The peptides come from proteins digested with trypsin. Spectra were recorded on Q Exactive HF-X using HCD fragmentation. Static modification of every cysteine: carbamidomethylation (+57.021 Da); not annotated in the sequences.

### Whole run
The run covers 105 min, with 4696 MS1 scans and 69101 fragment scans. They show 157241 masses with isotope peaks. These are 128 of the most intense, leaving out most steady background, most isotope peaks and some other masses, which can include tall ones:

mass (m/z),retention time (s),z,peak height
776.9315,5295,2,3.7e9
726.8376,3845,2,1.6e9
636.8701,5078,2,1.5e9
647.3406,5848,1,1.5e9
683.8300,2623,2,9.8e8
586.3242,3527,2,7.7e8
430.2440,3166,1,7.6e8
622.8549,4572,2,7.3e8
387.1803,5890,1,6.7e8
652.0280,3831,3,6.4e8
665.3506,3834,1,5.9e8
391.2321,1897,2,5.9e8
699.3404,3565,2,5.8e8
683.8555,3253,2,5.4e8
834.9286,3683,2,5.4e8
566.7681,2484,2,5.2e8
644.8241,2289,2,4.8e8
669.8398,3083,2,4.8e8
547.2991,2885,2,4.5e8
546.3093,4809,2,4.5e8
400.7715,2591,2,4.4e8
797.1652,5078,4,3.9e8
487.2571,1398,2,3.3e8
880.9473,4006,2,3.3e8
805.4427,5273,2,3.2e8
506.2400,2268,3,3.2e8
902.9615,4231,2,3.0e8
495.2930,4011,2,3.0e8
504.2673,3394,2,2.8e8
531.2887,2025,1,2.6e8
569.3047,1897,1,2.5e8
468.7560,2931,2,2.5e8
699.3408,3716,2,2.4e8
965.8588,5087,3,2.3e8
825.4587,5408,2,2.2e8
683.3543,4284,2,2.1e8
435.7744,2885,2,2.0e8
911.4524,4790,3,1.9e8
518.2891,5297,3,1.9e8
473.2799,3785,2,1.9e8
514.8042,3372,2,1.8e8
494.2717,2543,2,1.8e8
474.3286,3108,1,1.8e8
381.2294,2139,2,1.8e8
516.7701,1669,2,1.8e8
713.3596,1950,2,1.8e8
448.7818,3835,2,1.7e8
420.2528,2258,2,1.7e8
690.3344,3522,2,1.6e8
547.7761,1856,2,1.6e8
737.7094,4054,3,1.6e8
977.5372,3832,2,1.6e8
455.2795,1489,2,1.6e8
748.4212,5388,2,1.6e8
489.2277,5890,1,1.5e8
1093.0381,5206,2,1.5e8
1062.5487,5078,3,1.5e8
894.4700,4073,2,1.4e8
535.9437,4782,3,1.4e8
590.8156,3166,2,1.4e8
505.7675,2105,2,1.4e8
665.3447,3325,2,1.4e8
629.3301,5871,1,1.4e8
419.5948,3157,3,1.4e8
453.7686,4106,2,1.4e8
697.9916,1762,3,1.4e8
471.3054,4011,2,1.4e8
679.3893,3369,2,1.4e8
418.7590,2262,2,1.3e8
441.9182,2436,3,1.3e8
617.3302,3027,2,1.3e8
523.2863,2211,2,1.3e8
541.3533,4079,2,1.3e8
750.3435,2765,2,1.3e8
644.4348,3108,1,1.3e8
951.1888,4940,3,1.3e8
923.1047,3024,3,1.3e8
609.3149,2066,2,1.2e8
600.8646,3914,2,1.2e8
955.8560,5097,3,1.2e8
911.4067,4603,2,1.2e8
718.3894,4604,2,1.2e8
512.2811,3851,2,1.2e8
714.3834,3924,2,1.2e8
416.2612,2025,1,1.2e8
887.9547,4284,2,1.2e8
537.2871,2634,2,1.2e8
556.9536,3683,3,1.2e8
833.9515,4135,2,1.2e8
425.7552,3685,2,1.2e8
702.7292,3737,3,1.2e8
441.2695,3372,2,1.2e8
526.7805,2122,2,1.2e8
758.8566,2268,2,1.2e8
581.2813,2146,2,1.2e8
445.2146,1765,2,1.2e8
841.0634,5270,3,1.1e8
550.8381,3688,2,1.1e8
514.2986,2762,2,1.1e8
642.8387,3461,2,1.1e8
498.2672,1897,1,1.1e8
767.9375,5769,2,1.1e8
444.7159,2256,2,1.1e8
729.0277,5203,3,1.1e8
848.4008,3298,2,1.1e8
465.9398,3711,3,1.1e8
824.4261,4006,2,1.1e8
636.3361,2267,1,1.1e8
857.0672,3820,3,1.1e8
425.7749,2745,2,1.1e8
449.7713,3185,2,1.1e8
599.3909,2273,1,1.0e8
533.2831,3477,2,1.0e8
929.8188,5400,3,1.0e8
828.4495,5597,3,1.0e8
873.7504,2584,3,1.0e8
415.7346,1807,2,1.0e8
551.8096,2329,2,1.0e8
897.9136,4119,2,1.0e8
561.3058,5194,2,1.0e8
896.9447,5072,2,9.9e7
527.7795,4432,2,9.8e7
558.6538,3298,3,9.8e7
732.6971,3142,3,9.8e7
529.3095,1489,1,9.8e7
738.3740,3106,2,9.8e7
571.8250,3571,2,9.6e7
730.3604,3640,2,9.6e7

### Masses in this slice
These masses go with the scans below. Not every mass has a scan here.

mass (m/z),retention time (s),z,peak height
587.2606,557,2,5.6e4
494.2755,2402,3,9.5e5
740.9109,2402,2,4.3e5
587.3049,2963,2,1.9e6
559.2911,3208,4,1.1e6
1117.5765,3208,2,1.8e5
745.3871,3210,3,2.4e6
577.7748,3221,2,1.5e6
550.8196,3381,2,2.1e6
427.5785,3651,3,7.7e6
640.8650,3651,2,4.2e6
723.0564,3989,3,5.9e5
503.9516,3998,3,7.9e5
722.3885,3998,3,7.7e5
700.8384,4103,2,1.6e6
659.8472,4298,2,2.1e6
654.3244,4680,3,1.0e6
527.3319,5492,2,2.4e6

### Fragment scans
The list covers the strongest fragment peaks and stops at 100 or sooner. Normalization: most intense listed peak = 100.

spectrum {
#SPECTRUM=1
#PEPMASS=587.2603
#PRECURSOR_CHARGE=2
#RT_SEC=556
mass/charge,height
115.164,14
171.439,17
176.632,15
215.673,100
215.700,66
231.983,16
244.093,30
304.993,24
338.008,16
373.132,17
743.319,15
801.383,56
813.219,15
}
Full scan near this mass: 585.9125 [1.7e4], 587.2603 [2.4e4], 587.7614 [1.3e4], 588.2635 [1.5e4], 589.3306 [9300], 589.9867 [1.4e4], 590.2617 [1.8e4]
Peptide: no peptide assigned

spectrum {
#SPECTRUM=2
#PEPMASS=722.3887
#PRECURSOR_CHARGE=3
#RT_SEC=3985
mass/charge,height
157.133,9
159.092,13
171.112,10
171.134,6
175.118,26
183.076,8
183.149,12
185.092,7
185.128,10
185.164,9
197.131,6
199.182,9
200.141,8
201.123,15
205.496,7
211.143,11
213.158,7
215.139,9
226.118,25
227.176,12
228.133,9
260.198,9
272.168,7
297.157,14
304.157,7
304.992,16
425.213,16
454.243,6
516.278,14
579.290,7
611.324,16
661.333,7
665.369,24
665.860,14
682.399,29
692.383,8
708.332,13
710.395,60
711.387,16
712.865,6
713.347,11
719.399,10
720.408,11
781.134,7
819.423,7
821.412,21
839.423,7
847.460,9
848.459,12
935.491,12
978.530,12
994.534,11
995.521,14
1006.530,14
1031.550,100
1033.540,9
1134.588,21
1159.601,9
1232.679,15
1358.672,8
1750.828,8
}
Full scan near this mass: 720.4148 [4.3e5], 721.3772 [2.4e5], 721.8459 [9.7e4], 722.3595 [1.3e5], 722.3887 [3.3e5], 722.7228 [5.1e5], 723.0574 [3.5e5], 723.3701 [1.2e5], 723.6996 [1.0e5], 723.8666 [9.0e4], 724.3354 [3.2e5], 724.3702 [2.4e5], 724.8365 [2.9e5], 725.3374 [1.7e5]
Peptide: VGRPSNVPQAQPLIEQFER 99%
Fragment ions: y(1) 175.118, int(PL-CO) 183.149, int(PS) 185.092, int(LI-CO) 199.182, int(PL) 211.143, y(3)²⁺ 226.118, int(LI) 227.176, b(6)-H2O²⁺ 297.157, y(2) 304.157, int(PQAQ) 425.213, y(8)²⁺ 516.278, y(4) 579.290, b(6) 611.324, a(7) 682.399, b(7)-H2O 692.383, y(5) 708.332, b(7) 710.395, b(14)-H2O²⁺ 720.408, y(6) 821.412, b(9) 935.491, b(10) 1006.530, y(8) 1031.550, y(18)²⁺ 1033.540, b(11) 1134.588, y(9) 1159.601

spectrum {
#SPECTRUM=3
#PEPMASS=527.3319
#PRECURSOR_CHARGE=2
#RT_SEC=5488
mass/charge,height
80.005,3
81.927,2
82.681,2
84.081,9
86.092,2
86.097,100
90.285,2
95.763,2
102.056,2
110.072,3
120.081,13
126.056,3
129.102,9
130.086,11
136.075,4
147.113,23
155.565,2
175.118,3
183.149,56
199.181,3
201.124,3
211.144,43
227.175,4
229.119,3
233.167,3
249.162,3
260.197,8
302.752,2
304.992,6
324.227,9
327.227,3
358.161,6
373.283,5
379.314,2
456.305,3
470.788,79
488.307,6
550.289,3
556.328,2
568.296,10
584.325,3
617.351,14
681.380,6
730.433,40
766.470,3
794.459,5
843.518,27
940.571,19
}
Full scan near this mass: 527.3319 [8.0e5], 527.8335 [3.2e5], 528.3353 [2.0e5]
Peptide: IPLLEDLLK 99%
Fragment ions: imm K-NH3 84.081, imm L/I 86.097, imm E 102.056, y(1)-H2O 129.102, y(1)-NH3 130.086, y(1) 147.113, a(2) 183.149, int(LL-CO) 199.181, int(DL-CO) 201.124, b(2) 211.144, int(LL) 227.175, int(DL) 229.119, y(2) 260.197, b(3) 324.227, int(LED) 358.161, y(3) 373.283, y(8)²⁺ 470.788, y(4) 488.307, int(PLLED) 568.296, y(5) 617.351, b(6) 681.380, y(6) 730.433, a(7) 766.470, b(7) 794.459, y(7) 843.518, y(8) 940.571

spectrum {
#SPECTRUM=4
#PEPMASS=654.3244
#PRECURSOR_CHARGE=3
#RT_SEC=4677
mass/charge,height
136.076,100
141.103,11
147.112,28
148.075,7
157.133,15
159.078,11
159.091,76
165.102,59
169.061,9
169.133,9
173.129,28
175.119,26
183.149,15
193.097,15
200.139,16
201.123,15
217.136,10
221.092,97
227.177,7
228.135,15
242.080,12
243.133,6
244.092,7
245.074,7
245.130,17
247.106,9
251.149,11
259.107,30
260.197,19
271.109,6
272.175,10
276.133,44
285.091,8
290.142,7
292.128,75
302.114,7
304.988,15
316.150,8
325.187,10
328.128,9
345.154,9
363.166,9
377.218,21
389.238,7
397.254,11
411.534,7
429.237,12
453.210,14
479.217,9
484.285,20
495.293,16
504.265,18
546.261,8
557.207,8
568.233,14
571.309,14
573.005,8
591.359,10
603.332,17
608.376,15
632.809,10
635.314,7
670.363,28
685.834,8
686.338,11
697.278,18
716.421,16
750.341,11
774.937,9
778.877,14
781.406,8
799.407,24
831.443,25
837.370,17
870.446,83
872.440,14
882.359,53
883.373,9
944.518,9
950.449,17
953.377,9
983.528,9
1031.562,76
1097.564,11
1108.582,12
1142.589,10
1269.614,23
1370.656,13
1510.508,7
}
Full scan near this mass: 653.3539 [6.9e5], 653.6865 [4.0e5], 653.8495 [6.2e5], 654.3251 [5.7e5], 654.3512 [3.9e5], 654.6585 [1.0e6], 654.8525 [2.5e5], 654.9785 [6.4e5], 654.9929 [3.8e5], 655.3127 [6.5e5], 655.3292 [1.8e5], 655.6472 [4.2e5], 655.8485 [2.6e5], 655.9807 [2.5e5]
Peptide: YGAIWTGDNIAEWSHLK 99%
Fragment ions: imm Y 136.076, y(1) 147.112, imm W 159.091, a(2) 193.097, b(2) 221.092, y(2) 260.197, b(3) 292.128, int(WTG) 345.154, y(3) 397.254, y(4) 484.285, y(11)²⁺ 635.314, y(5) 670.363, y(12)²⁺ 685.834, y(12)²⁺+i 686.338, y(13)²⁺ 778.877, y(6)-H2O 781.406, y(6) 799.407, y(7) 870.446, y(8) 983.528, y(9) 1097.564, y(11) 1269.614, y(12) 1370.656

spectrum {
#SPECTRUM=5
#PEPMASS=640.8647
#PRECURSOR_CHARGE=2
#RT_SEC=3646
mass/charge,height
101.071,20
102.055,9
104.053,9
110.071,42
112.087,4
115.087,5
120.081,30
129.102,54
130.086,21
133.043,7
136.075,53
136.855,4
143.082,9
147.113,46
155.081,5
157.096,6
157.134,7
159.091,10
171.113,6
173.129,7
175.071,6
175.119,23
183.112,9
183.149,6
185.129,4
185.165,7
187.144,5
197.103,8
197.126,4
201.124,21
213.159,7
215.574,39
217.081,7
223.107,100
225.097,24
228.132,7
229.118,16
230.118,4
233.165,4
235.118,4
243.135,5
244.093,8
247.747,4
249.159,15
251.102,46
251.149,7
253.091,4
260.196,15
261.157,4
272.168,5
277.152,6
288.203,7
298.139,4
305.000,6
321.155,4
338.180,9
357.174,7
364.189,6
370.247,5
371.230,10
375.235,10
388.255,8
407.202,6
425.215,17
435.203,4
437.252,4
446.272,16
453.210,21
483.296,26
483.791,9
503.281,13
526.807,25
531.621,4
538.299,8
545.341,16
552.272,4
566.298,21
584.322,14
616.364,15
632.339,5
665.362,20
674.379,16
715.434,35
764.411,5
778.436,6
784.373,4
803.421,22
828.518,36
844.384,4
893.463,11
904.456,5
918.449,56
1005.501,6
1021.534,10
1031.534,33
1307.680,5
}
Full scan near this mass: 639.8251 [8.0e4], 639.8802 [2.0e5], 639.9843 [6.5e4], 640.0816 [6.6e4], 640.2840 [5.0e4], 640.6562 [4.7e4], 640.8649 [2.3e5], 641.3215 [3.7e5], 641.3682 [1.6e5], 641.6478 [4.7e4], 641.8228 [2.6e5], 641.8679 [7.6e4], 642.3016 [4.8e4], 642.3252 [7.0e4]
Peptide: IDSHLVLDQLK 99%
Fragment ions: imm Q 101.071, imm H 110.071, y(1)-H2O 129.102, y(1)-NH3 130.086, y(1) 147.113, a(2) 201.124, b(2) 229.118, y(2) 260.196, b(3)-H2O 298.139, int(SHL) 338.180, int(LDQ) 357.174, y(3)-H2O 370.247, y(3)-NH3 371.230, y(3) 388.255, a(4) 425.215, b(4)-H2O 435.203, int(SHLV) 437.252, b(4) 453.210, y(8)²⁺ 483.296, y(4) 503.281, y(9)²⁺ 526.807, a(5) 538.299, b(5) 566.298, y(10)²⁺ 584.322, y(5) 616.364, b(6) 665.362, y(6) 715.434, b(7) 778.436, y(7) 828.518, b(8) 893.463, b(9) 1021.534

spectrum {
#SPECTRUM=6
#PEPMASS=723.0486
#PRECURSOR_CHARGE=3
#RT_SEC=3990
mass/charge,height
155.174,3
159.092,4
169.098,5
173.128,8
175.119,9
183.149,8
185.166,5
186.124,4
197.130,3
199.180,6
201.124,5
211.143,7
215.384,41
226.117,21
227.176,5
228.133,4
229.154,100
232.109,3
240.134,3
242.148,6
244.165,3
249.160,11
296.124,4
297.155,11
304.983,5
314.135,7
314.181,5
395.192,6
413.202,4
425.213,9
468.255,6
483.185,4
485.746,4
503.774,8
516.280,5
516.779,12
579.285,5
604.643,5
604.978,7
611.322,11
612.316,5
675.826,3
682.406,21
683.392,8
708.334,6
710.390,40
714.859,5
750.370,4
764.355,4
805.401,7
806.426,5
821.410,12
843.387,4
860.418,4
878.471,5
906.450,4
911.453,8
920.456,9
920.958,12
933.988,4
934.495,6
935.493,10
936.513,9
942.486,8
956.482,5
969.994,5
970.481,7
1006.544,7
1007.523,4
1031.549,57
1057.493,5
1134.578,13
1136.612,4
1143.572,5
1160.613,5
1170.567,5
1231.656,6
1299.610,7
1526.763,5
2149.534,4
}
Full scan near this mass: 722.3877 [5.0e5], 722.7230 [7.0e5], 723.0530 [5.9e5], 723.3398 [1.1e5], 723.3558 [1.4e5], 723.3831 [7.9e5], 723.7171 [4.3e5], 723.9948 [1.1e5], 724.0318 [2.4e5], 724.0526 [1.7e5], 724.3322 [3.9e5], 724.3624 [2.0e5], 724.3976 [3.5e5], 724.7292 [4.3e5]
Peptide: VGRPSNVPQAQ[Deamidated]PLIEQFER picked at isotope +1 80%; or VGRPSNVPQAQPLIEQFER picked at isotope +2 10%
Fragment ions under the best match: y(1) 175.119, y(3)²⁺ 226.117, b(6)-H2O²⁺ 297.155, b(9)²⁺ 468.255, b(10)²⁺ 503.774, y(8)²⁺ 516.280, y(8)²⁺+i 516.779, y(4) 579.285, b(6) 611.322, y(5) 708.334, b(7) 710.390, y(6) 821.410, y(7) 934.495, b(9) 935.493, b(10) 1006.544, y(8) 1031.549, y(9)-NH3 1143.572, y(9) 1160.613

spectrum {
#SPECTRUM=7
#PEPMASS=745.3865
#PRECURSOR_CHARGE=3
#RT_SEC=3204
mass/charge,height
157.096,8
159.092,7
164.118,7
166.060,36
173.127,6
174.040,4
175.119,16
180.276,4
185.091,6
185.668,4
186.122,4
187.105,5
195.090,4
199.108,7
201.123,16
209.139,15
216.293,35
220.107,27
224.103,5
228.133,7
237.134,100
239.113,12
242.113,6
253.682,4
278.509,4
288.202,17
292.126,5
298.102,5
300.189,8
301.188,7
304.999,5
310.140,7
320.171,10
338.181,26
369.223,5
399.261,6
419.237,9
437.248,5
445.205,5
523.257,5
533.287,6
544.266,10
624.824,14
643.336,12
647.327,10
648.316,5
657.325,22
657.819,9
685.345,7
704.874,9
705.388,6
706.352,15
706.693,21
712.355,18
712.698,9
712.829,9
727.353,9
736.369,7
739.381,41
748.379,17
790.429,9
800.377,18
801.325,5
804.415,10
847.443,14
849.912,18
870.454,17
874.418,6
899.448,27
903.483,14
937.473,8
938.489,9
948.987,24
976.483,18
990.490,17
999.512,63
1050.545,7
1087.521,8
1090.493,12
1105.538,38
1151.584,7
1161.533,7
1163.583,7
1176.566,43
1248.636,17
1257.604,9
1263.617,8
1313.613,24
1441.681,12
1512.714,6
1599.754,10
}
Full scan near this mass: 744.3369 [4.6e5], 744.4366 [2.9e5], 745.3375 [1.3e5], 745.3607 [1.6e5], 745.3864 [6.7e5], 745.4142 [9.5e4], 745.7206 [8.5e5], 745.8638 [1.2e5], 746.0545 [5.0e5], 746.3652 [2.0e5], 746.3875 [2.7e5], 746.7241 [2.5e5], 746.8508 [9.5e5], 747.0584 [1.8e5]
Peptide: VHTVVVSAQHAEEVTTEELR 99%
Fragment ions: int(TV-CO) 173.127, y(1) 175.119, int(VS) 187.105, int(TV) 201.123, a(2) 209.139, b(2) 237.134, int(HT) 239.113, y(2) 288.202, int(TVV) 300.189, b(3)-H2O 320.171, b(3) 338.181, int(TVVV) 399.261, b(4)-H2O 419.237, b(4) 437.248, y(9)-H2O²⁺ 544.266, y(5) 647.327, y(11)-H2O²⁺ 648.316, y(11)²⁺ 657.325, b(13)-H2O²⁺ 685.345, y(12)-H2O²⁺ 712.355, y(12)-NH3²⁺ 712.829, prec-H2O³⁺ 739.381, y(6) 748.379, y(14)²⁺ 800.377, y(7) 847.443, y(15)²⁺ 849.912, y(16)²⁺ 899.448, b(9)-H2O 903.483, y(17)²⁺ 948.987, y(8) 976.483, y(18)-H2O²⁺ 990.490, y(18)²⁺ 999.512, y(9)-H2O 1087.521, y(9) 1105.538, y(10) 1176.566, y(11) 1313.613, y(12) 1441.681, y(13) 1512.714, y(14) 1599.754

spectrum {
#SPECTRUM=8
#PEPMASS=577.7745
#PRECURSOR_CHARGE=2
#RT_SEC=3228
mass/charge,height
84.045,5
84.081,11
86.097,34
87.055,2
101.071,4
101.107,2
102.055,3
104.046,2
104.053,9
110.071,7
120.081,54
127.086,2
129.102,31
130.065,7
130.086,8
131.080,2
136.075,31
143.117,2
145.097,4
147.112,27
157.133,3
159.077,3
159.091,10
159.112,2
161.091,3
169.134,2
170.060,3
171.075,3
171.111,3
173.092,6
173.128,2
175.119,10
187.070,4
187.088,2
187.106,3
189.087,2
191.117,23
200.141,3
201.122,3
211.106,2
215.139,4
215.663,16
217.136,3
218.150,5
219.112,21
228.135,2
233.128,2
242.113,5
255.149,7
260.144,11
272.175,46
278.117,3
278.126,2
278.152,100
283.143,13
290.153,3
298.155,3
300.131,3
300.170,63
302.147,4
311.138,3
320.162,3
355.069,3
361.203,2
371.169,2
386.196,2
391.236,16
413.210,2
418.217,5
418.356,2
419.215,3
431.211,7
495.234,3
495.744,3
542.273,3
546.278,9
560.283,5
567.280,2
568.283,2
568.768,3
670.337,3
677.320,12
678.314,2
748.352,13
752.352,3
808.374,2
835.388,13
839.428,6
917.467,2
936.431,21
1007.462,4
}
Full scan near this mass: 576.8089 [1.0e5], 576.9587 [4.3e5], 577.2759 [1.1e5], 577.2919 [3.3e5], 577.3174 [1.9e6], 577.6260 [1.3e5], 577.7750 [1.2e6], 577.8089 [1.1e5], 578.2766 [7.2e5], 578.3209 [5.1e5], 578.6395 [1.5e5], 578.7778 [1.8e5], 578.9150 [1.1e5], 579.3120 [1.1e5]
Peptide: FATSAMQGWR 99%
Fragment ions: imm Q-NH3 84.045, imm Q 101.071, imm M 104.053, imm F 120.081, imm W 159.091, y(1) 175.119, a(2) 191.117, b(2) 219.112, b(3)-H2O 302.147, b(3) 320.162, y(2) 361.203, y(3) 418.217, y(9)-H2O²⁺ 495.234, y(4) 546.278, prec-H2O²⁺ 568.768, y(5) 677.320, y(6) 748.352, y(7) 835.388, y(8) 936.431, y(9) 1007.462

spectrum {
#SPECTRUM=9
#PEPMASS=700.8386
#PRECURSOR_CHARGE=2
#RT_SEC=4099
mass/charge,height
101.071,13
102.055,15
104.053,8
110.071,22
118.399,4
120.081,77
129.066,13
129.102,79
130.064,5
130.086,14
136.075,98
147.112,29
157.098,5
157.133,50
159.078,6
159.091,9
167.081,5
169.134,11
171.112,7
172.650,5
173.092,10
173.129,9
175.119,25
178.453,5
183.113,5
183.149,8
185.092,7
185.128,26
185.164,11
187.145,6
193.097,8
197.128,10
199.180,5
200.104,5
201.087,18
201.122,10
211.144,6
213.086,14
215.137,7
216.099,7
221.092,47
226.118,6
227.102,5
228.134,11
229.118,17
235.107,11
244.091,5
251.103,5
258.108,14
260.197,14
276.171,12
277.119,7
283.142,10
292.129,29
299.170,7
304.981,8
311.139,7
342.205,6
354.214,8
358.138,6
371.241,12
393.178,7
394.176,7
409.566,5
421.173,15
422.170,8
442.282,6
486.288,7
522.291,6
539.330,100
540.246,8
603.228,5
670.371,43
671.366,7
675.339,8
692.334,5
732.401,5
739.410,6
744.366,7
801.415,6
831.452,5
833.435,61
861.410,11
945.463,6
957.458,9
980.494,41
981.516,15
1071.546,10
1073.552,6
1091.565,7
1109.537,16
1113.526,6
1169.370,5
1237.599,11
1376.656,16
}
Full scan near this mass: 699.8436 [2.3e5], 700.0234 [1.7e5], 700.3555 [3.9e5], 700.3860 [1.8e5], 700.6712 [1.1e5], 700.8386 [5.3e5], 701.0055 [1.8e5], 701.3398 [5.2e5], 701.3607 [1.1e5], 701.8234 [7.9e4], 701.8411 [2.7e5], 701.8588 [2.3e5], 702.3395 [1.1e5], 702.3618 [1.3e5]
Peptide: YGAEFYMPAPVR 99%
Fragment ions: int(GA-CO) 101.071, imm E 102.055, imm M 104.053, imm F 120.081, int(GA) 129.066, imm Y 136.075, int(PV-CO) 169.134, int(AE-CO) 173.092, y(1) 175.119, a(2) 193.097, int(PV) 197.128, int(AE) 201.087, b(2) 221.092, int(GAE) 258.108, int(EF) 277.119, int(FY-CO) 283.142, b(3) 292.129, int(FY) 311.139, y(3)-NH3 354.214, y(3) 371.241, a(4) 393.178, b(4) 421.173, y(4) 442.282, y(5) 539.330, y(6) 670.371, y(7) 833.435, y(8) 980.494, y(9) 1109.537, y(11) 1237.599

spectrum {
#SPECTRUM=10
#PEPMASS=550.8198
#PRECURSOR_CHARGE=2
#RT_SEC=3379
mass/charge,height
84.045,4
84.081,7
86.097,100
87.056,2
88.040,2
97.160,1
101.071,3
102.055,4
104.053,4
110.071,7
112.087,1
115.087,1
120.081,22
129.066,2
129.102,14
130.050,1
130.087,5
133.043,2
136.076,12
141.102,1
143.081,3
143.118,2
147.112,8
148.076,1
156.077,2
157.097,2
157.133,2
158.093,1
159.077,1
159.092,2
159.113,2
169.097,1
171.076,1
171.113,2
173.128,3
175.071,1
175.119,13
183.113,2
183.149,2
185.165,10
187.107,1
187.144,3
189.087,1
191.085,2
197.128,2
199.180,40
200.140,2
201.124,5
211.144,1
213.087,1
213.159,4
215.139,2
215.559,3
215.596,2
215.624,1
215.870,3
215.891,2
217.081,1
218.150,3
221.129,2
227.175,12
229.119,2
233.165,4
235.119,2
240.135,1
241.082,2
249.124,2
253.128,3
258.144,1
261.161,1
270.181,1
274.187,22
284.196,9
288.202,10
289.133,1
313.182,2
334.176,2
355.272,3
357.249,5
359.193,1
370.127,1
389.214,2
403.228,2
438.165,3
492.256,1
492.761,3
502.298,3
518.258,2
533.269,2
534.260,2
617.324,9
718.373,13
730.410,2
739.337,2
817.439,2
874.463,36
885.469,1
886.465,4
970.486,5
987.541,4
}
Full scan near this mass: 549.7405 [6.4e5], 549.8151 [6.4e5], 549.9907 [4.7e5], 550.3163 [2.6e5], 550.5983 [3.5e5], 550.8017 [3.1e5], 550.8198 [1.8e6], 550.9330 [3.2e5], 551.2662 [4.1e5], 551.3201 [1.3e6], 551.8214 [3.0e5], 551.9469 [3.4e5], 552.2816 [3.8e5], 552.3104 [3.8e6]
Peptide: IIGVTVEDVR 99%
Fragment ions: imm E-H2O 84.045, imm L/I 86.097, imm D 88.040, imm E 102.055, imm R-NH3 112.087, int(GV-CO) 129.102, int(IG-CO) 143.118, int(GV) 157.097, y(1)-NH3 158.093, int(IG) 171.113, int(VT-CO) 173.128, y(1) 175.119, int(VT-H2O) 183.113, a(2) 199.180, int(VT) 201.124, b(2) 227.175, int(VE) 229.119, int(GVT-H2O) 240.135, int(GVT) 258.144, int(IGV) 270.181, y(2) 274.187, b(3) 284.196, y(3) 389.214, y(4) 518.258, y(5) 617.324, y(6) 718.373, y(7) 817.439, y(8) 874.463, y(9) 987.541

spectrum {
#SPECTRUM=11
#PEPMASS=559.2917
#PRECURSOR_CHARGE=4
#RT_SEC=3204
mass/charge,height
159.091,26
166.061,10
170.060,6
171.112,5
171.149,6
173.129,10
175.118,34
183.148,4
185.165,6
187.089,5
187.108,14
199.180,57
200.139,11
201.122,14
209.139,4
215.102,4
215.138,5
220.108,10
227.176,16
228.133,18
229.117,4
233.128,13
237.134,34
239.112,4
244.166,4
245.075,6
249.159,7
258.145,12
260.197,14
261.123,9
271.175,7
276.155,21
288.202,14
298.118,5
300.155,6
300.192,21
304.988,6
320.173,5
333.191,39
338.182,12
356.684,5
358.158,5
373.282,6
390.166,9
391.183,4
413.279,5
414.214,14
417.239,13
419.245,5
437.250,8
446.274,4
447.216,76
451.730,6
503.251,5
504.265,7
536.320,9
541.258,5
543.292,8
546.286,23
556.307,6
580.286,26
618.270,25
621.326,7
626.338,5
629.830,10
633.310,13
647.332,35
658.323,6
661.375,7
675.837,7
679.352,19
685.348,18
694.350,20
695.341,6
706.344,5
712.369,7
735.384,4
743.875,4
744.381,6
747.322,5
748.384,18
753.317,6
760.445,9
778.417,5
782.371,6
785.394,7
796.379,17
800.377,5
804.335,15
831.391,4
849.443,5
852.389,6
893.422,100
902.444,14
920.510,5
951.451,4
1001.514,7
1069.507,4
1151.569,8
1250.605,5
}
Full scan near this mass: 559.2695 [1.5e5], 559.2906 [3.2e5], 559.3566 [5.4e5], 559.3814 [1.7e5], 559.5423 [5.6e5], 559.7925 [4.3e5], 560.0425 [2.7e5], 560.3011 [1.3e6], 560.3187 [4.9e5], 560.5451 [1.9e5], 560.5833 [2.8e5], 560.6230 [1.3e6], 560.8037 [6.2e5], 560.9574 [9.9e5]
The same neutral mass as scan 7, at another charge and at about the same time. The peaks in common include scan 7's b(2), b(3), b(4), y(1), y(2), y(5), y(6) and y(14)²⁺.
Peptide: VHTVVVSAQHAEEVTTEELR 99%
Fragment ions: y(1) 175.118, a(2) 209.139, b(2) 237.134, int(VSA) 258.145, y(2)-NH3 271.175, y(2) 288.202, int(TVV) 300.192, b(3)-H2O 320.173, b(3) 338.182, int(EEV) 358.158, y(3) 417.239, b(4)-H2O 419.245, b(4) 437.250, b(5) 536.320, y(4) 546.286, b(11)-H2O²⁺ 556.307, y(10)-NH3²⁺ 580.286, b(12)-NH3²⁺ 621.326, b(12)²⁺ 629.830, y(5) 647.332, b(13)-H2O²⁺ 685.348, b(13)²⁺ 694.350, y(19)³⁺ 712.369, b(14)²⁺ 743.875, b(14)²⁺+i 744.381, y(6) 748.384, b(15)-H2O²⁺ 785.394, y(14)²⁺ 800.377

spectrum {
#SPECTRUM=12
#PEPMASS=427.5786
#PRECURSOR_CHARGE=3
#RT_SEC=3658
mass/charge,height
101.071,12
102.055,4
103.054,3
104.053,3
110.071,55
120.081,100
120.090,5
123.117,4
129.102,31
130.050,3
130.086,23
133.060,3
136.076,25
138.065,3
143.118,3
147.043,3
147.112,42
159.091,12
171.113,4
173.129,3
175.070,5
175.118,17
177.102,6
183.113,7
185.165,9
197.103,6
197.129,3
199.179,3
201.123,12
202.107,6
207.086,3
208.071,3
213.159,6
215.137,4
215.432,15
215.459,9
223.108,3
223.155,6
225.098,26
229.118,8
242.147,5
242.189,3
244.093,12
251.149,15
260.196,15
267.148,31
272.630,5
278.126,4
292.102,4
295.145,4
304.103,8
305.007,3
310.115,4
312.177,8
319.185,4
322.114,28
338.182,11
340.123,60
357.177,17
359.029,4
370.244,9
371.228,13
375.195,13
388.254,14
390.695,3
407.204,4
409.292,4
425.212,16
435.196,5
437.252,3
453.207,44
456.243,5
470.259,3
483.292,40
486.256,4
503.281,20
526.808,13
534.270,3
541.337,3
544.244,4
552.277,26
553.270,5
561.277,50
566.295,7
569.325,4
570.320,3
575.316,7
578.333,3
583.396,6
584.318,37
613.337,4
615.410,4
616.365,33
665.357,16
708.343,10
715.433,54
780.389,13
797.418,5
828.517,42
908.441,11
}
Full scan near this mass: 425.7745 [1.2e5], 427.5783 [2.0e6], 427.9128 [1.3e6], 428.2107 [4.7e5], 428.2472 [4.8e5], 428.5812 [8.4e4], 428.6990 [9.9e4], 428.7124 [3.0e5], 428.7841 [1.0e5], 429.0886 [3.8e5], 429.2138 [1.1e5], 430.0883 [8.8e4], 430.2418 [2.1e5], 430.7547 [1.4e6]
Same neutral mass as scan 5, at another charge and at about the same time. Shared peaks include that scan's y(3), y(4), y(5), y(6), y(7), y(8)²⁺, y(9)²⁺ and y(10)²⁺.
Peptide: IDSHLVLDQLK 99%
Fragment ions: imm Q 101.071, imm H 110.071, y(1)-H2O 129.102, y(1)-NH3 130.086, y(1) 147.112, a(2) 201.123, b(2) 229.118, y(2) 260.196, int(DSH-H2O) 322.114, int(SHL) 338.182, int(DSH) 340.123, int(LDQ) 357.177, y(3)-H2O 370.244, y(3)-NH3 371.228, y(3) 388.254, a(4) 425.212, b(4)-H2O 435.196, int(SHLV) 437.252, b(4) 453.207, int(VLDQ) 456.243, int(LDQL) 470.259, y(8)²⁺ 483.292, y(4)-NH3 486.256, y(4) 503.281, y(9)²⁺ 526.808, b(5) 566.295, y(10)-H2O²⁺ 575.316, y(10)²⁺ 584.318, y(5) 616.365, b(6) 665.357, y(6) 715.433, y(7) 828.517

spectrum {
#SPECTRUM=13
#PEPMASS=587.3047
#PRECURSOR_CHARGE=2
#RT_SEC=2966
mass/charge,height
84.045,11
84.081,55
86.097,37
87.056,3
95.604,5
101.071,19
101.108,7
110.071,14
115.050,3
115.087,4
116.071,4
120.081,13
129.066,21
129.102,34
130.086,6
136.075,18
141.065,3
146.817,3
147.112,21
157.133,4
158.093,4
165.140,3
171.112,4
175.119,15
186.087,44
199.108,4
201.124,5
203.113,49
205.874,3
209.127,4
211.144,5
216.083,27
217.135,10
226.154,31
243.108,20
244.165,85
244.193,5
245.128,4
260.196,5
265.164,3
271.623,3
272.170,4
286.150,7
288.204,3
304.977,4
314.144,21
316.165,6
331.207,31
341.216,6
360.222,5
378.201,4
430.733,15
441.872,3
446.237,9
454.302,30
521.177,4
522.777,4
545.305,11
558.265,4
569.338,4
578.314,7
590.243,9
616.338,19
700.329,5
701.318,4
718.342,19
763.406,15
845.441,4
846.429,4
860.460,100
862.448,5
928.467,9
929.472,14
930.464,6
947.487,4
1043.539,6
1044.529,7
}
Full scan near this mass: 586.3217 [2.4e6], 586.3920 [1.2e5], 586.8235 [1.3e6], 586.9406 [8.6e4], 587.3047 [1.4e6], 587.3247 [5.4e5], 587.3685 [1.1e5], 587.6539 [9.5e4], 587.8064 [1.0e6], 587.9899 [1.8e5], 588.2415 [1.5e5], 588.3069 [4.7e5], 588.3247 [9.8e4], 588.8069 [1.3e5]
Peptide: AGGQPFAVDGVR 99%
Fragment ions: imm Q-NH3 84.045, a(2) 101.071, imm F 120.081, b(2) 129.066, a(3) 158.093, y(1) 175.119, b(3) 186.087, int(GGQ) 243.108, a(4) 286.150, b(4) 314.144, int(PFA) 316.165, y(3) 331.207, y(8)²⁺ 430.733, y(4) 446.237, y(5) 545.305, b(6) 558.265, y(6) 616.338, y(7) 763.406, y(8) 860.460

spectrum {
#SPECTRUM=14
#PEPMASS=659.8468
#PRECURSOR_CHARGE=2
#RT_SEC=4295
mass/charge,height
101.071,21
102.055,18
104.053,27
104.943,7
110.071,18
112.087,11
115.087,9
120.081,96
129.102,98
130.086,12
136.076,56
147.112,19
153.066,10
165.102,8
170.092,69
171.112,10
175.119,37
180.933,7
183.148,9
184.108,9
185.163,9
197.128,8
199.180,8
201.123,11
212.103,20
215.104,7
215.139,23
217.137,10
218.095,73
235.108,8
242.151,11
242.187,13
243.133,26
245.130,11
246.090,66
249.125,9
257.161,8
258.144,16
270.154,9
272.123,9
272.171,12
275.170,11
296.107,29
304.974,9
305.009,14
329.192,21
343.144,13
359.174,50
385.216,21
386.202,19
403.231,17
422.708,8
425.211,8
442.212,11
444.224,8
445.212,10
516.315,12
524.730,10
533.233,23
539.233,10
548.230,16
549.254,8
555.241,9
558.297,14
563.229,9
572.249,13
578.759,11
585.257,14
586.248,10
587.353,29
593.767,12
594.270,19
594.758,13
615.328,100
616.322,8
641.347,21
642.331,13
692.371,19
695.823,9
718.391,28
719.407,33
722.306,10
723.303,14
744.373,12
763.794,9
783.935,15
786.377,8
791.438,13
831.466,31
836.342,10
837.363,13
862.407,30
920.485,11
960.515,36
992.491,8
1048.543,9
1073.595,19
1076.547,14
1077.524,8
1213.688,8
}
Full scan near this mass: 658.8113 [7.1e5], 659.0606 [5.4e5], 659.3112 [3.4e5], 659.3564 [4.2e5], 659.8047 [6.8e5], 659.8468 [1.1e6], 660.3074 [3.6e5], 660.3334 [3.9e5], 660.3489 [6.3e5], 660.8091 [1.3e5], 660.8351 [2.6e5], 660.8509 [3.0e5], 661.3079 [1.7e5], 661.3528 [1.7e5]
Peptide: NMLEIMAIQQK 99%
Fragment ions: imm Q 101.071, imm E 102.055, imm M 104.053, y(1)-H2O 129.102, y(1)-NH3 130.086, y(1) 147.112, a(2) 218.095, b(2) 246.090, y(2)-H2O 257.161, y(2)-NH3 258.144, y(2) 275.170, b(3) 359.174, y(3)-H2O 385.216, y(3)-NH3 386.202, y(3) 403.231, int(MAIQ) 444.224, int(EIMA) 445.212, y(4) 516.315, y(5) 587.353, y(6) 718.391, y(7) 831.466, y(8) 960.515, y(9) 1073.595

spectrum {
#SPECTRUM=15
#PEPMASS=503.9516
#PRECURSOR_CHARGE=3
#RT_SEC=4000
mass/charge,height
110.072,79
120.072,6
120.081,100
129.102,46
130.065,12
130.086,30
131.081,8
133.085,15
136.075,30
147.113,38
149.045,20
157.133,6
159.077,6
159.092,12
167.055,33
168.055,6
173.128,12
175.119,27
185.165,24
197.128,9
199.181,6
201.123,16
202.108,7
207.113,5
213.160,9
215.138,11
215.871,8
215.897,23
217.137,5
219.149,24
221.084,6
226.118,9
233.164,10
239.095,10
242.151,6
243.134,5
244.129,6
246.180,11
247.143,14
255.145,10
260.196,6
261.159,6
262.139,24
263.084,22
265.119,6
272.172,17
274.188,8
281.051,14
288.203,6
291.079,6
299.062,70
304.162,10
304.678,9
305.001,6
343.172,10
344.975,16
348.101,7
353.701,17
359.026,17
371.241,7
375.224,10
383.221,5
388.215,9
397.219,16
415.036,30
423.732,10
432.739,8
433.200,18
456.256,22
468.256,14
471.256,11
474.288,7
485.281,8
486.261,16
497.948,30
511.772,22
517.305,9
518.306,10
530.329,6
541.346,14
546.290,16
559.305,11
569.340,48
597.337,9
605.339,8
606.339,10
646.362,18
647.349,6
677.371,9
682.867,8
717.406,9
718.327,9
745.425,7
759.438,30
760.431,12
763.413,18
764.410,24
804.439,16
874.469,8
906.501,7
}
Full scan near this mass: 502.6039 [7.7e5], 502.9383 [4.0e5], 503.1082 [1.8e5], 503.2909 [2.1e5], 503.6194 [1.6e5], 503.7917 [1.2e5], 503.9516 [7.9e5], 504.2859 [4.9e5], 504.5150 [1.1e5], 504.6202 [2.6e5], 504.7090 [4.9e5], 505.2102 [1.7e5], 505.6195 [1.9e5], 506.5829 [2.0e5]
Peptide: RADLIHSAASLLDK 99%
Fragment ions: imm H 110.072, y(1)-H2O 129.102, y(1)-NH3 130.086, y(1) 147.113, y(2)-H2O 244.129, y(2) 262.139, b(3) 343.172, b(6)²⁺ 353.701, y(3) 375.224, b(7)-H2O²⁺ 388.215, b(7)²⁺ 397.219, b(8)-H2O²⁺ 423.732, b(8)²⁺ 432.739, b(4) 456.256, b(9)²⁺ 468.256, y(9)²⁺ 471.256, prec-H2O³⁺ 497.948, b(10)²⁺ 511.772, a(5) 541.346, b(11)-H2O²⁺ 559.305, b(5) 569.340, y(13)²⁺ 677.371, y(8) 804.439
Likely co-fragmented peptide: VLSDNTLSASFVPR [z=3] - y(1) 175.119, b(2) 213.160, y(2) 272.172, y(3) 371.241, y(4) 518.306, y(5) 605.339, y(7) 763.413

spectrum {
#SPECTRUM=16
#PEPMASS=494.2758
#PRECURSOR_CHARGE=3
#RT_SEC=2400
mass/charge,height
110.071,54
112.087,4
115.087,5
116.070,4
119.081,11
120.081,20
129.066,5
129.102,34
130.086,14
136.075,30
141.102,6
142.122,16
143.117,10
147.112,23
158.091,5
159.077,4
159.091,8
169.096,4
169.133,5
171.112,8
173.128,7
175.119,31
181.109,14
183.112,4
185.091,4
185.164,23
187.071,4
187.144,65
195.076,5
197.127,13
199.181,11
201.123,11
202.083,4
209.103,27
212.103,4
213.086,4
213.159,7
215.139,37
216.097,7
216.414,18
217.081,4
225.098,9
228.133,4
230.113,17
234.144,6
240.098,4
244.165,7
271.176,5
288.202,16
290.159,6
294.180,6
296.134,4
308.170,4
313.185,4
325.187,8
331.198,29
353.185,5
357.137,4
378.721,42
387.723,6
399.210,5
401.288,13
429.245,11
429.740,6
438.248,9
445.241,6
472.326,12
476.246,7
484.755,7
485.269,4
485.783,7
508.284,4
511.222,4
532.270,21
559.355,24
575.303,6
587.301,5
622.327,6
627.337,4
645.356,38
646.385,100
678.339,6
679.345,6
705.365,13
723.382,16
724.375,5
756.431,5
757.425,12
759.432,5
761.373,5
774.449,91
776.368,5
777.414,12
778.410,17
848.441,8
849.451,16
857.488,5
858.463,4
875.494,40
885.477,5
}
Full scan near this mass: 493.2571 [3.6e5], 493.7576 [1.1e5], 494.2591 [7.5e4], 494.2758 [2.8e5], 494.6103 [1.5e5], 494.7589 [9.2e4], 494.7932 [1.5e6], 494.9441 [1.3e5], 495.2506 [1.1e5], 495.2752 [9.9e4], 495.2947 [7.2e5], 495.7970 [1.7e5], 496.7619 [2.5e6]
Peptide: VISHANTILSNPSK 99%
Fragment ions: imm H 110.071, y(1)-H2O 129.102, y(1)-NH3 130.086, y(1) 147.112, a(2) 185.164, b(2) 213.159, y(2) 234.144, int(SHA) 296.134, y(3)-H2O 313.185, y(3) 331.198, b(7)-H2O²⁺ 353.185, y(4) 445.241, b(5) 508.284, y(5) 532.270, b(6) 622.327, y(6)-H2O 627.337, y(6) 645.356, b(7)-H2O 705.365, b(7) 723.382

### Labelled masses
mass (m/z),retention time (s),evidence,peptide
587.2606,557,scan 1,unlabelled
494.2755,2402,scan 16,VISHANTILSNPSK
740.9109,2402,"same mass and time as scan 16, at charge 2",VISHANTILSNPSK
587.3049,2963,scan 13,AGGQPFAVDGVR
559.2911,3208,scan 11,VHTVVVSAQHAEEVTTEELR
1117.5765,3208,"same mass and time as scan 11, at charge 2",VHTVVVSAQHAEEVTTEELR
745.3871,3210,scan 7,VHTVVVSAQHAEEVTTEELR
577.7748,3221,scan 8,FATSAMQGWR
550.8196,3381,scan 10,IIGVTVEDVR
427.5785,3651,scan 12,IDSHLVLDQLK
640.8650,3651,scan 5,IDSHLVLDQLK
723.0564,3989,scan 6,VGRPSNVPQAQ[Deamidated]PLIEQFER picked at isotope +1 (uncertain)
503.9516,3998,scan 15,RADLIHSAASLLDK
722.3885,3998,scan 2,VGRPSNVPQAQPLIEQFER
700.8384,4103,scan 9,YGAEFYMPAPVR
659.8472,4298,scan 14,NMLEIMAIQQK
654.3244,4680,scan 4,YGAIWTGDNIAEWSHLK
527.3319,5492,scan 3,IPLLEDLLK